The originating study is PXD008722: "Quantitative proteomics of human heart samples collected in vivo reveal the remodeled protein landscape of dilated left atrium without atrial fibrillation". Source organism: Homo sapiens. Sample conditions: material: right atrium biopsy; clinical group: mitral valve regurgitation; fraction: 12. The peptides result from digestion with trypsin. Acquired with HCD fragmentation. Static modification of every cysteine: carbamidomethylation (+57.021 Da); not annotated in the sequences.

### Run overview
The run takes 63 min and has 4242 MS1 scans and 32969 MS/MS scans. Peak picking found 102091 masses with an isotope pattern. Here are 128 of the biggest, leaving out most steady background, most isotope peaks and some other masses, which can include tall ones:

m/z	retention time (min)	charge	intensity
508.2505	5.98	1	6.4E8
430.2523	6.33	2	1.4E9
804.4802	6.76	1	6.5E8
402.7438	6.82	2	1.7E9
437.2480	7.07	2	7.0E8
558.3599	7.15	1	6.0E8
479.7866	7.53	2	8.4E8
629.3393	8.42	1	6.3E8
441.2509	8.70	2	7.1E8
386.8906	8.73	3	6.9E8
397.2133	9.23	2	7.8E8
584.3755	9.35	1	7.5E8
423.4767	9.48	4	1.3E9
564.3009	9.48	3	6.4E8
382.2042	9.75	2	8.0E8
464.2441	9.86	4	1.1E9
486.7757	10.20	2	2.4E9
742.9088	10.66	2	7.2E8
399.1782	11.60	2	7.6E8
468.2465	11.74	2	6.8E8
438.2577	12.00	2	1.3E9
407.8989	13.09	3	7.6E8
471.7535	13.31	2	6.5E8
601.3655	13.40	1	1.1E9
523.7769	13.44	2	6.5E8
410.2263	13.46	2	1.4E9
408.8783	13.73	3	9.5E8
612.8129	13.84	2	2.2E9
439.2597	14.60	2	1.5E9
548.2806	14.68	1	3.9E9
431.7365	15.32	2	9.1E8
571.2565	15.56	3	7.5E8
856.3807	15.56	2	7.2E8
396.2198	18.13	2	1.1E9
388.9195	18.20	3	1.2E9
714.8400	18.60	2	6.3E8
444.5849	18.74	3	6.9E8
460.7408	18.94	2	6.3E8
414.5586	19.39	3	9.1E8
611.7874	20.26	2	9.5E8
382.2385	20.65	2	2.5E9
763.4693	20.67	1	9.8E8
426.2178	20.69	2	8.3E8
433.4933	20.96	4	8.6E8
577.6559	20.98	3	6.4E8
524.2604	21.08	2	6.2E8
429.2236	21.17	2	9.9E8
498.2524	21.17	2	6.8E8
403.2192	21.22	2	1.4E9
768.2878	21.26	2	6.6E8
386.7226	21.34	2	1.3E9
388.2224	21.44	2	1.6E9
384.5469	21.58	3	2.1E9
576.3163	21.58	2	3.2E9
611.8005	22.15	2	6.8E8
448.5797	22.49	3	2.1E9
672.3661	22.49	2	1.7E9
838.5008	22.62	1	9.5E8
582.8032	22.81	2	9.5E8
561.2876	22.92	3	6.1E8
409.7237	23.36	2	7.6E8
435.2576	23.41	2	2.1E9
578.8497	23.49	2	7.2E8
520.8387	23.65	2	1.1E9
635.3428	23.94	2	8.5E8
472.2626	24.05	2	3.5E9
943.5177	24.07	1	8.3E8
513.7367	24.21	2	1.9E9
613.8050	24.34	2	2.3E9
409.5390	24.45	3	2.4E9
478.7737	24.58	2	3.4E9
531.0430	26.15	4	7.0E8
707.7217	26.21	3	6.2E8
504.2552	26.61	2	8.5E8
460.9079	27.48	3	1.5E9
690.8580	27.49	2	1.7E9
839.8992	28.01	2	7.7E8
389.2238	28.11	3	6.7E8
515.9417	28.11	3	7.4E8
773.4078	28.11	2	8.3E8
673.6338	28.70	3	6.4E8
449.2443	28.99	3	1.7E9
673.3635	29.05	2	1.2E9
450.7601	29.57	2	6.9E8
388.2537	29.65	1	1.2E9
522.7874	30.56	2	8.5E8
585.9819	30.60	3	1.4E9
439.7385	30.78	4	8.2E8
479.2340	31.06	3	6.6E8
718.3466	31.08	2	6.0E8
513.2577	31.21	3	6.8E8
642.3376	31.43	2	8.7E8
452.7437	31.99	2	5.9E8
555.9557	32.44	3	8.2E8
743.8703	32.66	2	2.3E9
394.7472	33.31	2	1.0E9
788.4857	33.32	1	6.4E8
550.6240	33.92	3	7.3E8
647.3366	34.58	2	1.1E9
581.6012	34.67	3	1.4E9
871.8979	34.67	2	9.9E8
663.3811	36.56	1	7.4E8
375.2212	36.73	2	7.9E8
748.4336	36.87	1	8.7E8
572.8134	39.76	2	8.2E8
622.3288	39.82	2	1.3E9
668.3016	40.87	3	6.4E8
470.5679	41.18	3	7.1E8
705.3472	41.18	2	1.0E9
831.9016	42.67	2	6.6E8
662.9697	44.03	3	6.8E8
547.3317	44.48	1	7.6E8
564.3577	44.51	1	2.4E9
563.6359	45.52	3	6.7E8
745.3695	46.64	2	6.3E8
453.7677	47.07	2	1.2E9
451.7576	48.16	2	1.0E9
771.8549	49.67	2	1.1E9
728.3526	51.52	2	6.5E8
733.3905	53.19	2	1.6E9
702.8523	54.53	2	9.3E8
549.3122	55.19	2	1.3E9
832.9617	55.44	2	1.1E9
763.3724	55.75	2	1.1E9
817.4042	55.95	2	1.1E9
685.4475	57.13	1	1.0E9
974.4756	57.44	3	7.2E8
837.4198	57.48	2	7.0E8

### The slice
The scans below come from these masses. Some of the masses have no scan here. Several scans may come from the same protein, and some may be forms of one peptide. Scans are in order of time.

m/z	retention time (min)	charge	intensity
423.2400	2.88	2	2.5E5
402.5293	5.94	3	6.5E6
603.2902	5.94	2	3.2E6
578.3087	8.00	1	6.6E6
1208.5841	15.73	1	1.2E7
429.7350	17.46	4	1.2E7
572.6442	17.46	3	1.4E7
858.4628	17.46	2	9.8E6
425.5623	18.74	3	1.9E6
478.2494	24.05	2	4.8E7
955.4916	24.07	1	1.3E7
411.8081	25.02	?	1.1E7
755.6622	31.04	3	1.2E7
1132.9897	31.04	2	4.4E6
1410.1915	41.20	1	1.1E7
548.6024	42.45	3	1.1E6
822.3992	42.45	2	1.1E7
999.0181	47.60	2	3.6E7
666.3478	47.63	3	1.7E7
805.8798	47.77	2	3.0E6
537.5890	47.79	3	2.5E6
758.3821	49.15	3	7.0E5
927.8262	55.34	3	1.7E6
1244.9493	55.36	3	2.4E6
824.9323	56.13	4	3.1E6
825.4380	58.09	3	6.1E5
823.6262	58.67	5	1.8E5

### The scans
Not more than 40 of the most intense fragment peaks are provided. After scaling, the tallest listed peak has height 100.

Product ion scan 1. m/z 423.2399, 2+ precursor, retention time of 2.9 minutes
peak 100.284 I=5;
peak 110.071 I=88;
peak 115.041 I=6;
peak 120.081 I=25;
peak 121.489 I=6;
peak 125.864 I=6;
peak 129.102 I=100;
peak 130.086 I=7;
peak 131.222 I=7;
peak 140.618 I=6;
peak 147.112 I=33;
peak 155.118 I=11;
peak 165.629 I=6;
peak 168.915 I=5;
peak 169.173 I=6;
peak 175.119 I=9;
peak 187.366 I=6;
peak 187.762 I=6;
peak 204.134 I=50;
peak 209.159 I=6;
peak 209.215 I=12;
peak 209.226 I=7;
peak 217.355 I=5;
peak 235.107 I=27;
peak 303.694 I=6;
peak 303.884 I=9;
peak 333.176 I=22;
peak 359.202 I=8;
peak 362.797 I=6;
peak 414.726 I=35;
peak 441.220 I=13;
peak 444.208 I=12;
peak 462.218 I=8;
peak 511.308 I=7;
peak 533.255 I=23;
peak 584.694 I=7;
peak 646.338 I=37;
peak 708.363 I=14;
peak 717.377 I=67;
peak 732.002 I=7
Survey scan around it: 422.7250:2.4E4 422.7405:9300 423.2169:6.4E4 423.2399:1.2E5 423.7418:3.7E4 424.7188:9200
Best match: KALAEEGK
Reliability: 99%
Runners-up: -
Fragment annotation:
- 147.112: y1 +K
- 204.134: y2 +G
- 333.176: y3 +E
- 462.218: y4 +E
- 533.255: y5 +A
- 646.338: y6 +L
- 717.377: y7 +A
- 129.102: y1-H2O
- 130.086: y1-NH3
- 444.208: y4-H2O
- 414.726: p-NH3++

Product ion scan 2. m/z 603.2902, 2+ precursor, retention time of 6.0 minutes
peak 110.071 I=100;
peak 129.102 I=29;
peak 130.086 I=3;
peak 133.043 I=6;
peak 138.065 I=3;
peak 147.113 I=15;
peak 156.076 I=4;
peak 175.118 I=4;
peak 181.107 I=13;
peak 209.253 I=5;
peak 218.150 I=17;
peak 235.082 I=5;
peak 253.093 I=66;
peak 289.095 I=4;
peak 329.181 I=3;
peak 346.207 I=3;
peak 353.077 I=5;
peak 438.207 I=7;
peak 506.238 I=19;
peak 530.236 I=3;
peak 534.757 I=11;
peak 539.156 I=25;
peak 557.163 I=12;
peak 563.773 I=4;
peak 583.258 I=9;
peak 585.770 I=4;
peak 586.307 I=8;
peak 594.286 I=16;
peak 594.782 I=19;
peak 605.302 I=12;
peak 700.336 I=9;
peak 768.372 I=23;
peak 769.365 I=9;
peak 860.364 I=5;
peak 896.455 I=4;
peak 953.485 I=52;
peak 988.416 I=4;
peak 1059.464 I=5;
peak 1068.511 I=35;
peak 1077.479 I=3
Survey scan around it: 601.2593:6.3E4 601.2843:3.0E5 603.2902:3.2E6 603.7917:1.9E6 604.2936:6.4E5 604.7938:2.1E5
Best match: HDGKYVCQAK
Reliability: 99%
Runners-up: -
Fragment annotation:
- 147.113: y1 +K
- 218.150: y2 +A
- 346.207: y3 +Q
- 506.238: y4 +C
- 605.302: y5 +V
- 768.372: y6 +Y
- 896.455: y7 +K
- 953.485: y8 +G
- 1068.511: y9 +D
- 534.757: y9++
- 253.093: b2 +HD
- 438.207: b4 +GK
- 700.336: b6 +YV
- 860.364: b7 +C
- 988.416: b8 +Q
- 1059.464: b9 +A
- 530.236: b9++
- 129.102: y1-H2O
- 130.086: y1-NH3
- 329.181: y3-NH3
- 235.082: b2-H2O
- 583.258: b5-H2O
- 594.286: p-H2O++
- 594.782: p-NH3++
- 289.095: int(CQ)
- 110.071: imm H
- 133.043: imm C(cam)

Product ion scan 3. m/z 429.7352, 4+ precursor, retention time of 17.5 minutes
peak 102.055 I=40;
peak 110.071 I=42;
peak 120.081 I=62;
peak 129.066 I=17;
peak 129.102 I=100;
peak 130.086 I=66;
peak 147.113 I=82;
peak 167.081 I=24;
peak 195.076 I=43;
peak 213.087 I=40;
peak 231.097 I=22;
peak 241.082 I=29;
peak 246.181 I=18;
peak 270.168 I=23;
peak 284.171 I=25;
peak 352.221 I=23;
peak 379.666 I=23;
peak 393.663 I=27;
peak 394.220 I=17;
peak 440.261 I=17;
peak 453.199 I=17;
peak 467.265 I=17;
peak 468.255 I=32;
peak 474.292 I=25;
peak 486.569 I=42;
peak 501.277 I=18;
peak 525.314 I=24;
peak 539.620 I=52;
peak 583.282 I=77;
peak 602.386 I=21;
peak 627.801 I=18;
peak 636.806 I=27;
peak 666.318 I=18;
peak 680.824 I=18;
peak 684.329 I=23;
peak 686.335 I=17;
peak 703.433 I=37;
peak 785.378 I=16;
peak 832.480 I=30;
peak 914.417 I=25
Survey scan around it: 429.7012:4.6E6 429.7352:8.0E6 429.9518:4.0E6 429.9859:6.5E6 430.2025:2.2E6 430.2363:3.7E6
Best match: VDRPVDTTETKEVVK
Reliability: 99%
Runners-up: -
Fragment annotation:
- 147.113: y1 +K
- 246.181: y2 +V
- 474.292: y4 +EV
- 602.386: y5 +K
- 703.433: y6 +T
- 352.221: y6++
- 832.480: y7 +E
- 467.265: y8++ +T
- 501.277: y13+++
- 539.620: y14+++ +D
- 468.255: b4
- 686.335: b12++
- 129.102: y1-H2O
- 130.086: y1-NH3
- 440.261: a4
- 102.055: imm E

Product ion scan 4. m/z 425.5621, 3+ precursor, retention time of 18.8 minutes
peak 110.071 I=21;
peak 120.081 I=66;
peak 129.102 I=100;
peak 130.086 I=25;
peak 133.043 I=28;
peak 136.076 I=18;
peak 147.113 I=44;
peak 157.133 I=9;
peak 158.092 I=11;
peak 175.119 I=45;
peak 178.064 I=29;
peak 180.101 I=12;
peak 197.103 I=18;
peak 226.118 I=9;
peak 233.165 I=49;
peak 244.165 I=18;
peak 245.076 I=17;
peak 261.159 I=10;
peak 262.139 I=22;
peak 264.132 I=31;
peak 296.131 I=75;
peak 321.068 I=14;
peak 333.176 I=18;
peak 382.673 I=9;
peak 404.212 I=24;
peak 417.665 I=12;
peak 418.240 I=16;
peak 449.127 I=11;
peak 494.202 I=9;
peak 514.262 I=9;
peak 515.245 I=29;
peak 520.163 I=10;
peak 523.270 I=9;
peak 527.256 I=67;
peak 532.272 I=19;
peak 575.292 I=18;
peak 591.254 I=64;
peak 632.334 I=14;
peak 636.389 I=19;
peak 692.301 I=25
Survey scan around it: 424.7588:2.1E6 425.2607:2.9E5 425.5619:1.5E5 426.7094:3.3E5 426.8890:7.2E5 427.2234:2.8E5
Best match: TKDELLHW[+3.9949]TK
Reliability: 40%
Runners-up: -
Fragment annotation:
- 147.113: y1 +K
- 575.292: y4 +HW[+3.9949]T
- 523.270: y8++
- 514.262: b8++
- 129.102: y1-H2O
- 130.086: y1-NH3
- 110.071: imm H

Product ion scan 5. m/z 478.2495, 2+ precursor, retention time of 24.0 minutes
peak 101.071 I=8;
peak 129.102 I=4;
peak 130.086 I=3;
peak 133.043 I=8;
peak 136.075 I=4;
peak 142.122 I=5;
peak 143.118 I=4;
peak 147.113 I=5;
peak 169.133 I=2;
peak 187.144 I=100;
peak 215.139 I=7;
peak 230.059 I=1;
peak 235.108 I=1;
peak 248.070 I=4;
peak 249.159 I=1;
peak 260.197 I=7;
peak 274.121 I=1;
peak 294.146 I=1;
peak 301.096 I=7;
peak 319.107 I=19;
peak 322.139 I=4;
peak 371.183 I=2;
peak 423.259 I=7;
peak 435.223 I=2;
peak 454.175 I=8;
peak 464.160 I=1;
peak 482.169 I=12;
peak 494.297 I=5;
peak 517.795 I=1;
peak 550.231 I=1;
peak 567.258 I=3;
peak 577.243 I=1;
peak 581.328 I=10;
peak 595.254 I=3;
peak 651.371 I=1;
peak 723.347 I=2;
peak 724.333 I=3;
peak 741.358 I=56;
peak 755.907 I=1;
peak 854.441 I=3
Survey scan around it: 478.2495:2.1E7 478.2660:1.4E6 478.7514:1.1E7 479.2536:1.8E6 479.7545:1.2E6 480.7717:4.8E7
Best match: TICSAYLK
Reliability: 99%
Runners-up: -
Fragment annotation:
- 147.113: y1 +K
- 260.197: y2 +L
- 423.259: y3 +Y
- 494.297: y4 +A
- 581.328: y5 +S
- 741.358: y6 +C
- 371.183: y6++
- 854.441: y7 +I
- 215.139: b2 +TI
- 129.102: y1-H2O
- 130.086: y1-NH3
- 723.347: y6-H2O
- 724.333: y6-NH3
- 187.144: a2
- 230.059: int(CS-H2O)
- 235.108: int(AY)
- 248.070: int(CS)
- 274.121: int(IC)
- 301.096: int(CSA-H2O)
- 319.107: int(CSA)
- 322.139: int(SAY)
- 435.223: int(SAYL)
- 482.169: int(CSAY)
- 133.043: imm C(cam)
- 136.075: imm Y

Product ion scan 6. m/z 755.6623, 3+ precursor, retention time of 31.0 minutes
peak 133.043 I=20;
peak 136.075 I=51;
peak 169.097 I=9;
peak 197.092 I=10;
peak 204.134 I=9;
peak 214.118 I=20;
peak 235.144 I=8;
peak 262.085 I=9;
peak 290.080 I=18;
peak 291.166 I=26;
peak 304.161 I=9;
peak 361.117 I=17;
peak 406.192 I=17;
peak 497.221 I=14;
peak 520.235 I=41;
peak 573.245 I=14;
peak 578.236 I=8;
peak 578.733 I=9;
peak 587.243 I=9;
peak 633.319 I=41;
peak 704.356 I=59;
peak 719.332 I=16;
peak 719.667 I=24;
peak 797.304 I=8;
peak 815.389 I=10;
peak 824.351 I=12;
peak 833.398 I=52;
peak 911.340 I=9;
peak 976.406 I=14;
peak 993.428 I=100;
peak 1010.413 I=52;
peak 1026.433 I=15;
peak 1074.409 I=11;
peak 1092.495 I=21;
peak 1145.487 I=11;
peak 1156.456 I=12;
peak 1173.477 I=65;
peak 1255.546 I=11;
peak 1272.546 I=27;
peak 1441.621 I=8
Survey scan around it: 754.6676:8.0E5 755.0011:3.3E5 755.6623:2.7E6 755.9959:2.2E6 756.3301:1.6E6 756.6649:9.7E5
Best match: VNTEDHQGEYVCEALNDSGK
Reliability: 99%
Runners-up: -
Fragment annotation:
- 204.134: y2 +GK
- 291.166: y3 +S
- 406.192: y4 +D
- 520.235: y5 +N
- 633.319: y6 +L
- 704.356: y7 +A
- 833.398: y8 +E
- 993.428: y9 +C
- 497.221: y9++
- 1092.495: y10 +V
- 1441.621: y13 +GEY
- 1026.433: y18++
- 214.118: b2 +VN
- 824.351: b7
- 1010.413: b9 +GE
- 1173.477: b10 +Y
- 587.243: b10++
- 1272.546: b11 +V
- 815.389: y8-H2O
- 976.406: y9-NH3
- 197.092: b2-NH3
- 1156.456: b10-NH3
- 578.236: b10-H2O++
- 578.733: b10-NH3++
- 1145.487: a10
- 262.085: int(CE-CO)
- 290.080: int(CE)
- 361.117: int(CEA)
- 133.043: imm C(cam)
- 136.075: imm Y

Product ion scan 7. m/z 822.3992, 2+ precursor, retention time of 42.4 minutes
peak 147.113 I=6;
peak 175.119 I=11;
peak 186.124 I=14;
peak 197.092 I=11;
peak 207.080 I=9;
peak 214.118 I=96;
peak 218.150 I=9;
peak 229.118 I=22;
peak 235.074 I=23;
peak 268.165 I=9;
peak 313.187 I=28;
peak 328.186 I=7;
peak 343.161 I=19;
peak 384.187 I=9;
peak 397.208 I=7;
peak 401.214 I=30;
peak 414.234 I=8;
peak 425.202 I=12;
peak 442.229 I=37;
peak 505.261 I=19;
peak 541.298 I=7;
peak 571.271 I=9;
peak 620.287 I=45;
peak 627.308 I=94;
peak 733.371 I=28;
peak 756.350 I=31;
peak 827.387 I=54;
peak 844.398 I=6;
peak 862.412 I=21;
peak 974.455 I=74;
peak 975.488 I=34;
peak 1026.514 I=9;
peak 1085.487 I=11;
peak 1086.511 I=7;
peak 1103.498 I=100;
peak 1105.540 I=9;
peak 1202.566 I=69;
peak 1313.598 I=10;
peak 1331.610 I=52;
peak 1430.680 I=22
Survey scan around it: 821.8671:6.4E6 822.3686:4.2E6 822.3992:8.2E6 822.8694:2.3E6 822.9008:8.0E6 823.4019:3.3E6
Best match: VNVEVEFAEPEPER
Reliability: 99%
Runners-up: -
Fragment annotation:
- 175.119: y1 +R
- 401.214: y3 +PE
- 627.308: y5 +PE
- 756.350: y6 +E
- 827.387: y7 +A
- 974.455: y8 +F
- 1103.498: y9 +E
- 1202.566: y10 +V
- 1331.610: y11 +E
- 1430.680: y12 +V
- 214.118: b2 +VN
- 313.187: b3 +V
- 442.229: b4 +E
- 541.298: b5 +V
- 384.187: y3-NH3
- 1085.487: y9-H2O
- 1313.598: y11-H2O
- 197.092: b2-NH3
- 425.202: b4-NH3
- 186.124: a2
- 414.234: a4
- 229.118: int(VE)
- 328.186: int(VEV)
- 343.161: int(NVE)

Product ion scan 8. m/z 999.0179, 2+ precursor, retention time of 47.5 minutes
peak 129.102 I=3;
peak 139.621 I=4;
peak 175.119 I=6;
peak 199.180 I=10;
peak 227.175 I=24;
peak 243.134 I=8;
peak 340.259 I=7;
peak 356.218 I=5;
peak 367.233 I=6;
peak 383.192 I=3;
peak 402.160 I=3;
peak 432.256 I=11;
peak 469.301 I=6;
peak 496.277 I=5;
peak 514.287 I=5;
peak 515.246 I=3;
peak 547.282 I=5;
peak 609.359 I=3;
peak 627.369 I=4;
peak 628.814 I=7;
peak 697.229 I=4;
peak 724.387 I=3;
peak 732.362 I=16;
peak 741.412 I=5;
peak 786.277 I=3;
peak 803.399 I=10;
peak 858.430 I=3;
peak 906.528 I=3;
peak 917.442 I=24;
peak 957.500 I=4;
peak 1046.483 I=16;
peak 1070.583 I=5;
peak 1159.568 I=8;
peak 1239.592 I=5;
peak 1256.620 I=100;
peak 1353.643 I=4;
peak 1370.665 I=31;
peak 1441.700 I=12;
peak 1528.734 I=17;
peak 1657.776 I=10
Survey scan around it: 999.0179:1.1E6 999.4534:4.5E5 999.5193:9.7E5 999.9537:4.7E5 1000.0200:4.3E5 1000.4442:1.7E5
Best match: ILIESANPLENAGQDSAVR
Reliability: 99%
Runners-up: -
Fragment annotation:
- 175.119: y1 +R
- 432.256: y4 +SAV
- 547.282: y5 +D
- 732.362: y7 +GQ
- 803.399: y8 +A
- 917.442: y9 +N
- 1046.483: y10 +E
- 1159.568: y11 +L
- 1256.620: y12 +P
- 628.814: y12++
- 1370.665: y13 +N
- 1441.700: y14 +A
- 1528.734: y15 +S
- 1657.776: y16 +E
- 227.175: b2 +IL
- 340.259: b3 +I
- 469.301: b4 +E
- 627.369: b6 +SA
- 741.412: b7 +N
- 1239.592: y12-NH3
- 1353.643: y13-NH3
- 609.359: b6-H2O
- 724.387: b7-NH3
- 199.180: a2
- 243.134: int(IE)
- 356.218: int(LIE)
- 402.160: int(ESAN)

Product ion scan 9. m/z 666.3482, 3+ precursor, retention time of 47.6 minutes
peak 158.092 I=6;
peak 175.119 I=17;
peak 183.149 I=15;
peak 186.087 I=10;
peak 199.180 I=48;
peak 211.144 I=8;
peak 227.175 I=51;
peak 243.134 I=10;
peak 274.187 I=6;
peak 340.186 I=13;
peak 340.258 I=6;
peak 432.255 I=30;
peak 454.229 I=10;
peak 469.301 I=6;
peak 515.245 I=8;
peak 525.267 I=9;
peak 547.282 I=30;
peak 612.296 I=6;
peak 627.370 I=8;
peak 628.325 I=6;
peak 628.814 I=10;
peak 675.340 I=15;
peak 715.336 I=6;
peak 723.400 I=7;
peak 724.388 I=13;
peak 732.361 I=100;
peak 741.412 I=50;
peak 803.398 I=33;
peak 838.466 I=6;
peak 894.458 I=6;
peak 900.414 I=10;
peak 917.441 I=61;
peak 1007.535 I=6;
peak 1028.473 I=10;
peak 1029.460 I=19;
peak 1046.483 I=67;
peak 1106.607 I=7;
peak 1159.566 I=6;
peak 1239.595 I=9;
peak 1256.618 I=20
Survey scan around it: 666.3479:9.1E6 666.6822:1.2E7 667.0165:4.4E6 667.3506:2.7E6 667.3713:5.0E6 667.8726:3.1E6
The same neutral mass as scan 8, in a different charge state and at about the same time. Recurring here: scan 8's y5, y7, y8, y9, y10, y11, y12 and y12++.
Best match: ILIESANPLENAGQDSAVR
Reliability: 99%
Runners-up: -
Fragment annotation:
- 175.119: y1 +R
- 274.187: y2 +V
- 432.255: y4 +SA
- 547.282: y5 +D
- 675.340: y6 +Q
- 732.361: y7 +G
- 803.398: y8 +A
- 917.441: y9 +N
- 1046.483: y10 +E
- 1159.566: y11 +L
- 1256.618: y12 +P
- 628.814: y12++
- 227.175: b2 +IL
- 340.258: b3 +I
- 469.301: b4 +E
- 627.370: b6 +SA
- 741.412: b7 +N
- 838.466: b8 +P
- 158.092: y1-NH3
- 715.336: y7-NH3
- 900.414: y9-NH3
- 1028.473: y10-H2O
- 1029.460: y10-NH3
- 1239.595: y12-NH3
- 723.400: b7-H2O
- 724.388: b7-NH3
- 199.180: a2
- 183.149: int(PL-CO)
- 186.087: int(AN)
- 211.144: int(PL)
- 243.134: int(IE)
- 340.186: int(PLE)
- 454.229: int(NPLE)
- 525.267: int(PLENA)

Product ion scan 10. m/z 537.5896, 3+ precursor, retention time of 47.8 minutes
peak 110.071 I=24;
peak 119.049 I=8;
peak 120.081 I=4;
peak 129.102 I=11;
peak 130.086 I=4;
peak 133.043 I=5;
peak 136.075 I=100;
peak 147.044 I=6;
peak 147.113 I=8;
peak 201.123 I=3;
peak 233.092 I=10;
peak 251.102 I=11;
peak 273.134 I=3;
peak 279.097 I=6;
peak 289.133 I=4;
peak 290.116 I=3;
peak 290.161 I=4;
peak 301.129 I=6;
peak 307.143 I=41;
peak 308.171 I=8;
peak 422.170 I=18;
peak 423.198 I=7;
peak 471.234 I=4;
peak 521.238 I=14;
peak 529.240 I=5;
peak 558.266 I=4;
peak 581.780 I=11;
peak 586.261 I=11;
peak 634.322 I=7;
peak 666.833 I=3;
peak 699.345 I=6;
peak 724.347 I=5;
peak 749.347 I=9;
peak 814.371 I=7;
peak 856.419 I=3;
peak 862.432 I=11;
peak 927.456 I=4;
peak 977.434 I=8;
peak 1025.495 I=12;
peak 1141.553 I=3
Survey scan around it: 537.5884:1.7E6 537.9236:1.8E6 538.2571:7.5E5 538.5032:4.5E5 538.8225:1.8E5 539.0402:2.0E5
Best match: YDGIHYLDIVDCK
Reliability: 99%
Runners-up: -
Fragment annotation:
- 147.113: y1 +K
- 307.143: y2 +C
- 422.170: y3 +D
- 521.238: y4 +V
- 634.322: y5 +I
- 749.347: y6 +D
- 862.432: y7 +L
- 1025.495: y8 +Y
- 581.780: y9++ +H
- 666.833: y11++ +GI
- 724.347: y12++ +D
- 279.097: b2 +YD
- 586.261: b5 +GIH
- 977.434: b8 +YLD
- 129.102: y1-H2O
- 130.086: y1-NH3
- 289.133: y2-H2O
- 290.116: y2-NH3
- 251.102: a2
- 558.266: a5
- 273.134: int(HY-CO)
- 301.129: int(HY)
- 308.171: int(GIH)
- 423.198: int(DGIH)
- 471.234: int(GIHY)
- 529.240: int(HYLD)
- 110.071: imm H
- 133.043: imm C(cam)
- 136.075: imm Y

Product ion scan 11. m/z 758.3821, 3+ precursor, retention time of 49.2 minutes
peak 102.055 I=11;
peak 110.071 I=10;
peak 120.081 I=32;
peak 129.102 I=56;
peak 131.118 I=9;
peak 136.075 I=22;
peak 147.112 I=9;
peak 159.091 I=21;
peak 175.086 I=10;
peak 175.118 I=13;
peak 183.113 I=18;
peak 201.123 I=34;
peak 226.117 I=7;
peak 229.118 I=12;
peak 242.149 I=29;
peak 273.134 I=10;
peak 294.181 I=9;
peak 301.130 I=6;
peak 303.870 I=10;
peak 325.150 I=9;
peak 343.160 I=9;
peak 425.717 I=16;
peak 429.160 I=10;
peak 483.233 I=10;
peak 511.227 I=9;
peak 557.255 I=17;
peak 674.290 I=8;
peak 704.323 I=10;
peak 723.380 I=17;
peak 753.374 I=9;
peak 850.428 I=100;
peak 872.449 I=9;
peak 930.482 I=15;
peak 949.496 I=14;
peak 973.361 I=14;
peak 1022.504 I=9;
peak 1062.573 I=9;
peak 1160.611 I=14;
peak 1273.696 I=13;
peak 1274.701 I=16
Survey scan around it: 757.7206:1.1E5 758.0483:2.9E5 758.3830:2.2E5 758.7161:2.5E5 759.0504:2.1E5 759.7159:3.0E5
Best match: EVNWYFENKLVPSDEKFK via the M+1 peak
Reliability: 99%
Runners-up: -
Fragment annotation:
- 147.112: y1 +K
- 294.181: y2 +F
- 753.374: y6
- 850.428: y7 +P
- 425.717: y7++
- 949.496: y8 +V
- 1062.573: y9 +L
- 872.449: y14++
- 1022.504: y16++ +NW
- 229.118: b2 +EV
- 343.160: b3 +N
- 129.102: y1-H2O
- 325.150: b3-H2O
- 511.227: b4-H2O
- 674.290: b5-H2O
- 102.055: a1
- 201.123: a2
- 273.134: int(NW-CO)
- 301.130: int(NW)
- 429.160: int(PSDE)
- 557.255: int(PSDEK)
- 704.323: int(PSDEKF)
- 120.081: imm F
- 136.075: imm Y
- 159.091: imm W

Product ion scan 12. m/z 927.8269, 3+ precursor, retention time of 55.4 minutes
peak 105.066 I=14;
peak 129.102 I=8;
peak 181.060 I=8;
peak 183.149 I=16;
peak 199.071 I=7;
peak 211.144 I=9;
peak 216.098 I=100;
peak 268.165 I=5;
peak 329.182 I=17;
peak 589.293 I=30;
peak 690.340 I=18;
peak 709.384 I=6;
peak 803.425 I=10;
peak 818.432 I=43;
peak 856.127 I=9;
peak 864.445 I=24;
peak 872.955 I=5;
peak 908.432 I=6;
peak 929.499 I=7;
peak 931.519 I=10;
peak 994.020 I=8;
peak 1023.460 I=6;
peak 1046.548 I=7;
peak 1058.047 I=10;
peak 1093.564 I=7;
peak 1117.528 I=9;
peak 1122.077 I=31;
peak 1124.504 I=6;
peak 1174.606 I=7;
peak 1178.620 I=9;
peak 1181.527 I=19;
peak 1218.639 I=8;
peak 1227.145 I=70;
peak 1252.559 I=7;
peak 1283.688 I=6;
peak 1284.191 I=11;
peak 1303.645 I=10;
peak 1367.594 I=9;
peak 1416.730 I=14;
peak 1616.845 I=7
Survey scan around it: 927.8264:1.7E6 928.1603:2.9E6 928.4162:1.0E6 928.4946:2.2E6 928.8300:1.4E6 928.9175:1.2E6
Best match: SQLPLGAQELQSILEQDKLTPESTR
Reliability: 99%
Runners-up: -
Fragment annotation:
- 589.293: y5
- 690.340: y6 +T
- 803.425: y7 +L
- 931.519: y8 +K
- 1046.548: y9 +D
- 1174.606: y10 +Q
- 1303.645: y11 +E
- 1416.730: y12 +L
- 1616.845: y14 +SI
- 872.955: y15++ +Q
- 929.499: y16++ +L
- 994.020: y17++ +E
- 1058.047: y18++ +Q
- 1093.564: y19++ +A
- 1122.077: y20++ +G
- 1178.620: y21++ +L
- 1227.145: y22++ +P
- 818.432: y22+++
- 1283.688: y23++ +L
- 856.127: y23+++
- 216.098: b2 +SQ
- 329.182: b3 +L
- 864.445: y15-NH3++
- 1218.639: y22-NH3++
- 199.071: b2-NH3
- 183.149: int(LP-CO)
- 211.144: int(LP)
- 268.165: int(PLG)
- 1284.191: y23++ isotope

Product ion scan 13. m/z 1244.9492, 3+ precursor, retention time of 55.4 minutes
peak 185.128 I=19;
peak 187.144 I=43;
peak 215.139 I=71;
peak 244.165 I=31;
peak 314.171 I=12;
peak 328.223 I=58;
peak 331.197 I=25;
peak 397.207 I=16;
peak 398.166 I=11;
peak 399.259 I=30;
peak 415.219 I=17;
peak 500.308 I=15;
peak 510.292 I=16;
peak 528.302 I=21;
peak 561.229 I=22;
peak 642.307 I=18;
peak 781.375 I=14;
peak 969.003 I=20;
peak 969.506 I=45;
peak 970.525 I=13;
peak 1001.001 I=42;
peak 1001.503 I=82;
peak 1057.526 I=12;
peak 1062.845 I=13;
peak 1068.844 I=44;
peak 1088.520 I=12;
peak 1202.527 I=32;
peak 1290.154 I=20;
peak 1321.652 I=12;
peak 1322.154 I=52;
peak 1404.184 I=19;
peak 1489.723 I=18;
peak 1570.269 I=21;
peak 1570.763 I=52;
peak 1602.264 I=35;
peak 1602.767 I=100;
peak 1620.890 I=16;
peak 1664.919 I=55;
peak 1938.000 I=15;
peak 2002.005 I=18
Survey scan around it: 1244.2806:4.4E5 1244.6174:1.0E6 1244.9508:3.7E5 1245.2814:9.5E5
Best match: TLLAEPEGNYPQSSIEPPM[+15.9949]HSYLTSVAEEVLSPK via the M+3 peak
Reliability: 55%
Runners-up: -
Fragment annotation:
- 244.165: y2 +PK
- 331.197: y3 +S
- 1001.001: y18++
- 1321.652: y24++
- 215.139: b2 +TL
- 328.223: b3 +L
- 399.259: b4 +A
- 528.302: b5 +E
- 1088.520: b10
- 314.171: y3-NH3
- 969.003: y18-CH4SO++
- 510.292: b5-H2O
- 187.144: a2
- 500.308: a5
- 398.166: int(PEGN)
- 561.229: int(PEGNY)
- 642.307: int(PQSSIE)
- 969.506: y18-CH4SO++ isotope
- 1001.503: y18++ isotope
- 1322.154: y24++ isotope

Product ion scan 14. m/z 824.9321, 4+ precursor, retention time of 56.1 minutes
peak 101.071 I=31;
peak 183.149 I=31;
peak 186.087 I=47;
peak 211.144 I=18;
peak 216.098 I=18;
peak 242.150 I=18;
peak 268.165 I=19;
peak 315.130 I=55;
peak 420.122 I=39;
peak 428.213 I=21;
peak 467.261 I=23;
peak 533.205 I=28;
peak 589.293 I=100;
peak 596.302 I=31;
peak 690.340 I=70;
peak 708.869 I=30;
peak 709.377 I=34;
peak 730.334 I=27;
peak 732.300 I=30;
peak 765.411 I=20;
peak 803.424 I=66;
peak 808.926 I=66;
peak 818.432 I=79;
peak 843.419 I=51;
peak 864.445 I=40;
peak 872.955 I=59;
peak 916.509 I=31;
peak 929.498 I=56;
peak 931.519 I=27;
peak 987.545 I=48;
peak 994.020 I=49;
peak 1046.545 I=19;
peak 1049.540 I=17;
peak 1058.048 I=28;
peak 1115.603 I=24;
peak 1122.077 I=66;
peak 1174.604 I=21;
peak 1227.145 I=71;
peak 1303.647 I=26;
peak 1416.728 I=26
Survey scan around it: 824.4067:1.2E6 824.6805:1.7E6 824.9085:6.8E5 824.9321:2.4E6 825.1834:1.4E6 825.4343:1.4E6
Best match: ANELSSQLPLGAQELQSILEQDKLTPESTR via the M+1 peak
Reliability: 99%
Runners-up: -
Fragment annotation:
- 589.293: y5
- 690.340: y6 +T
- 803.424: y7 +L
- 931.519: y8 +K
- 1046.545: y9 +D
- 1174.604: y10 +Q
- 1303.647: y11 +E
- 1416.728: y12 +L
- 708.869: y12++
- 765.411: y13++ +I
- 808.926: y14++ +S
- 872.955: y15++ +Q
- 929.498: y16++ +L
- 994.020: y17++ +E
- 1058.048: y18++ +Q
- 1122.077: y20++ +GA
- 1227.145: y22++ +PL
- 818.432: y22+++
- 186.087: b2 +AN
- 315.130: b3 +E
- 428.213: b4 +L
- 730.334: b7 +SSQ
- 843.419: b8 +L
- 864.445: y15-NH3++
- 1049.540: y18-NH3++
- 183.149: int(LP-CO)
- 211.144: int(LP)
- 216.098: int(SQ)
- 242.150: int(QL)
- 268.165: int(PLG)
- 467.261: int(PLGAQ)
- 596.302: int(PLGAQE)
- 101.071: imm Q
- 709.377: y12++ isotope

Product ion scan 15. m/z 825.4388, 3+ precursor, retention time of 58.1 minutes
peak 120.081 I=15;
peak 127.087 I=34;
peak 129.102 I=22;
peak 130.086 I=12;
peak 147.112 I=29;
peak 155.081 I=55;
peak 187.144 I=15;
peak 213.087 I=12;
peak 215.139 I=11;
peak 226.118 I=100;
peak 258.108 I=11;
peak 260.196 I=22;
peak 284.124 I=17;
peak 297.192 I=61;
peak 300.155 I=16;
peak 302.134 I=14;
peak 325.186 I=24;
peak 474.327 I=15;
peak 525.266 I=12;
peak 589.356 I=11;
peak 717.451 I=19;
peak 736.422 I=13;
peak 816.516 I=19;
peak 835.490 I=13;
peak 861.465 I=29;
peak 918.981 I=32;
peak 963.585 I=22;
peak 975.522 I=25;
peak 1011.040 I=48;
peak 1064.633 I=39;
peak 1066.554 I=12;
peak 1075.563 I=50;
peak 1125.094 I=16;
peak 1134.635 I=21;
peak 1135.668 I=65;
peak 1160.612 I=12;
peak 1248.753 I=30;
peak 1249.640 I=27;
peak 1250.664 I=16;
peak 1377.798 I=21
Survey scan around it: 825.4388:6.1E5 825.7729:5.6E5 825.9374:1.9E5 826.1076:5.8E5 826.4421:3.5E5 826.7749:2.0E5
Best match: GPAVEALDSEQEIATFVKDTILK
Reliability: 99%
Runners-up: -
Fragment annotation:
- 147.112: y1 +K
- 260.196: y2 +L
- 187.144: y3++ +I
- 474.327: y4 +T
- 589.356: y5 +D
- 717.451: y6 +K
- 816.516: y7 +V
- 963.585: y8 +F
- 1064.633: y9 +T
- 1135.668: y10 +A
- 1248.753: y11 +I
- 1377.798: y12 +E
- 861.465: y15++ +SEQ
- 918.981: y16++ +D
- 975.522: y17++ +L
- 1011.040: y18++ +A
- 1075.563: y19++ +E
- 1125.094: y20++ +V
- 1160.612: y21++ +A
- 155.081: b2 +GP
- 226.118: b3 +A
- 325.186: b4 +V
- 525.266: b6 +EA
- 129.102: y1-H2O
- 130.086: y1-NH3
- 1066.554: y19-H2O++
- 127.087: a2
- 297.192: a4
- 215.139: int(TI)
- 258.108: int(EQ)
- 300.155: int(AVE)
- 120.081: imm F

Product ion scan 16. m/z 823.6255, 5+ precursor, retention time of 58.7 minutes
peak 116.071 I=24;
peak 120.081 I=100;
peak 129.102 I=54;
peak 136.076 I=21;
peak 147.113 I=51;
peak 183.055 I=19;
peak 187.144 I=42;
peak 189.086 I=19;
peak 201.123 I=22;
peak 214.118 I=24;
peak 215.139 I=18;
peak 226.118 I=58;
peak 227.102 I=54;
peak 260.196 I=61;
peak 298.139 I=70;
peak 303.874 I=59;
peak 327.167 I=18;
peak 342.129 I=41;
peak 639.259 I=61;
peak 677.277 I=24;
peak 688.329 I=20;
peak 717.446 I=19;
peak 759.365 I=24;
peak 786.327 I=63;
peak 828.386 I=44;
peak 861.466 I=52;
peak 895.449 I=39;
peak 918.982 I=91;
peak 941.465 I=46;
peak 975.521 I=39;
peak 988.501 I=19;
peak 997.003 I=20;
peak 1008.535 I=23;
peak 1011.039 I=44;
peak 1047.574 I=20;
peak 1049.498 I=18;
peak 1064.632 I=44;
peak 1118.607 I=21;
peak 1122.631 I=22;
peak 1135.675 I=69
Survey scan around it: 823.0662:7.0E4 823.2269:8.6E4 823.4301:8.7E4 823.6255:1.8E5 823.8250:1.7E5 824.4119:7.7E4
Best match: STPEAPEDFPQTPLKGPAVEALDSEQEIATFVKDTILK via the M+2 peak
Reliability: 90%
Runners-up: -
Fragment annotation:
- 147.113: y1 +K
- 260.196: y2 +L
- 187.144: y3++ +I
- 717.446: y6 +KDT
- 1064.632: y9 +TFV
- 1135.675: y10 +A
- 861.466: y15++
- 918.982: y16++ +D
- 975.521: y17++ +L
- 1011.039: y18++ +A
- 189.086: b2 +ST
- 129.102: y1-H2O
- 215.139: int(TI)
- 226.118: int(PQ)
- 227.102: int(PE)
- 298.139: int(PEA)
- 327.167: int(PQT)
- 342.129: int(PED)
- 639.259: int(PEAPED)
- 120.081: imm F

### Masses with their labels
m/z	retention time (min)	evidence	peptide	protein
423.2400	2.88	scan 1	KALAEEGK	TTN
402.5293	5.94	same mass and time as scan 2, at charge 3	HDGKYVCQAK	TTN
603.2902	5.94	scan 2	HDGKYVCQAK	TTN
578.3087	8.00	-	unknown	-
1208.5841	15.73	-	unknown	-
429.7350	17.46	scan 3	VDRPVDTTETKEVVK	TTN
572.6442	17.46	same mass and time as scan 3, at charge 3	VDRPVDTTETKEVVK	TTN
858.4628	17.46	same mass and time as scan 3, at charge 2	VDRPVDTTETKEVVK	TTN
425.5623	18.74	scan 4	TKDELLHW[+3.9949]TK (only a guess)	TTN, if the peptide is right
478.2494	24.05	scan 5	TICSAYLK	TTN
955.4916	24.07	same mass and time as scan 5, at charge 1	TICSAYLK	TTN
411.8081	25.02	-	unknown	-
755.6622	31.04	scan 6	VNTEDHQGEYVCEALNDSGK	TTN
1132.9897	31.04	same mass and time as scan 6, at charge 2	VNTEDHQGEYVCEALNDSGK	TTN
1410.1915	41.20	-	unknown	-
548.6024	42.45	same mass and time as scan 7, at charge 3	VNVEVEFAEPEPER	TTN
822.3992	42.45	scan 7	VNVEVEFAEPEPER	TTN
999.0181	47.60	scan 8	ILIESANPLENAGQDSAVR	TTN
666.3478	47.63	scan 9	ILIESANPLENAGQDSAVR	TTN
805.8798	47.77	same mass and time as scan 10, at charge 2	YDGIHYLDIVDCK	TTN
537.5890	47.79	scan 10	YDGIHYLDIVDCK	TTN
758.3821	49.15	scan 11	EVNWYFENKLVPSDEKFK via the M+1 peak	TTN
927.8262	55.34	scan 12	SQLPLGAQELQSILEQDKLTPESTR	TTN
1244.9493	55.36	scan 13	TLLAEPEGNYPQSSIEPPM[+15.9949]HSYLTSVAEEVLSPK via the M+3 peak (uncertain)	TTN, if the peptide is right
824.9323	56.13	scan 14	ANELSSQLPLGAQELQSILEQDKLTPESTR via the M+1 peak	TTN
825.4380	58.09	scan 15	GPAVEALDSEQEIATFVKDTILK	TTN
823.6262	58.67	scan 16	STPEAPEDFPQTPLKGPAVEALDSEQEIATFVKDTILK via the M+2 peak	TTN

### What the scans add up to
- Scans 1, 2, 3, 5, 6, 7, 8, 9, 10, 11, 12, 14, 15 and 16: 13 peptides of Titin (TTN, Q8WZ42). These scans cover residues 1645-1658, 1891-1903, 1964-1978, 2051-2058, 3584-3591, 3727-3764, 3783-3812, 3986-4004, 4317-4334, 4349-4368 and 5479-5488 of its 34350 residues. Scans 4 and 13 may belong here too.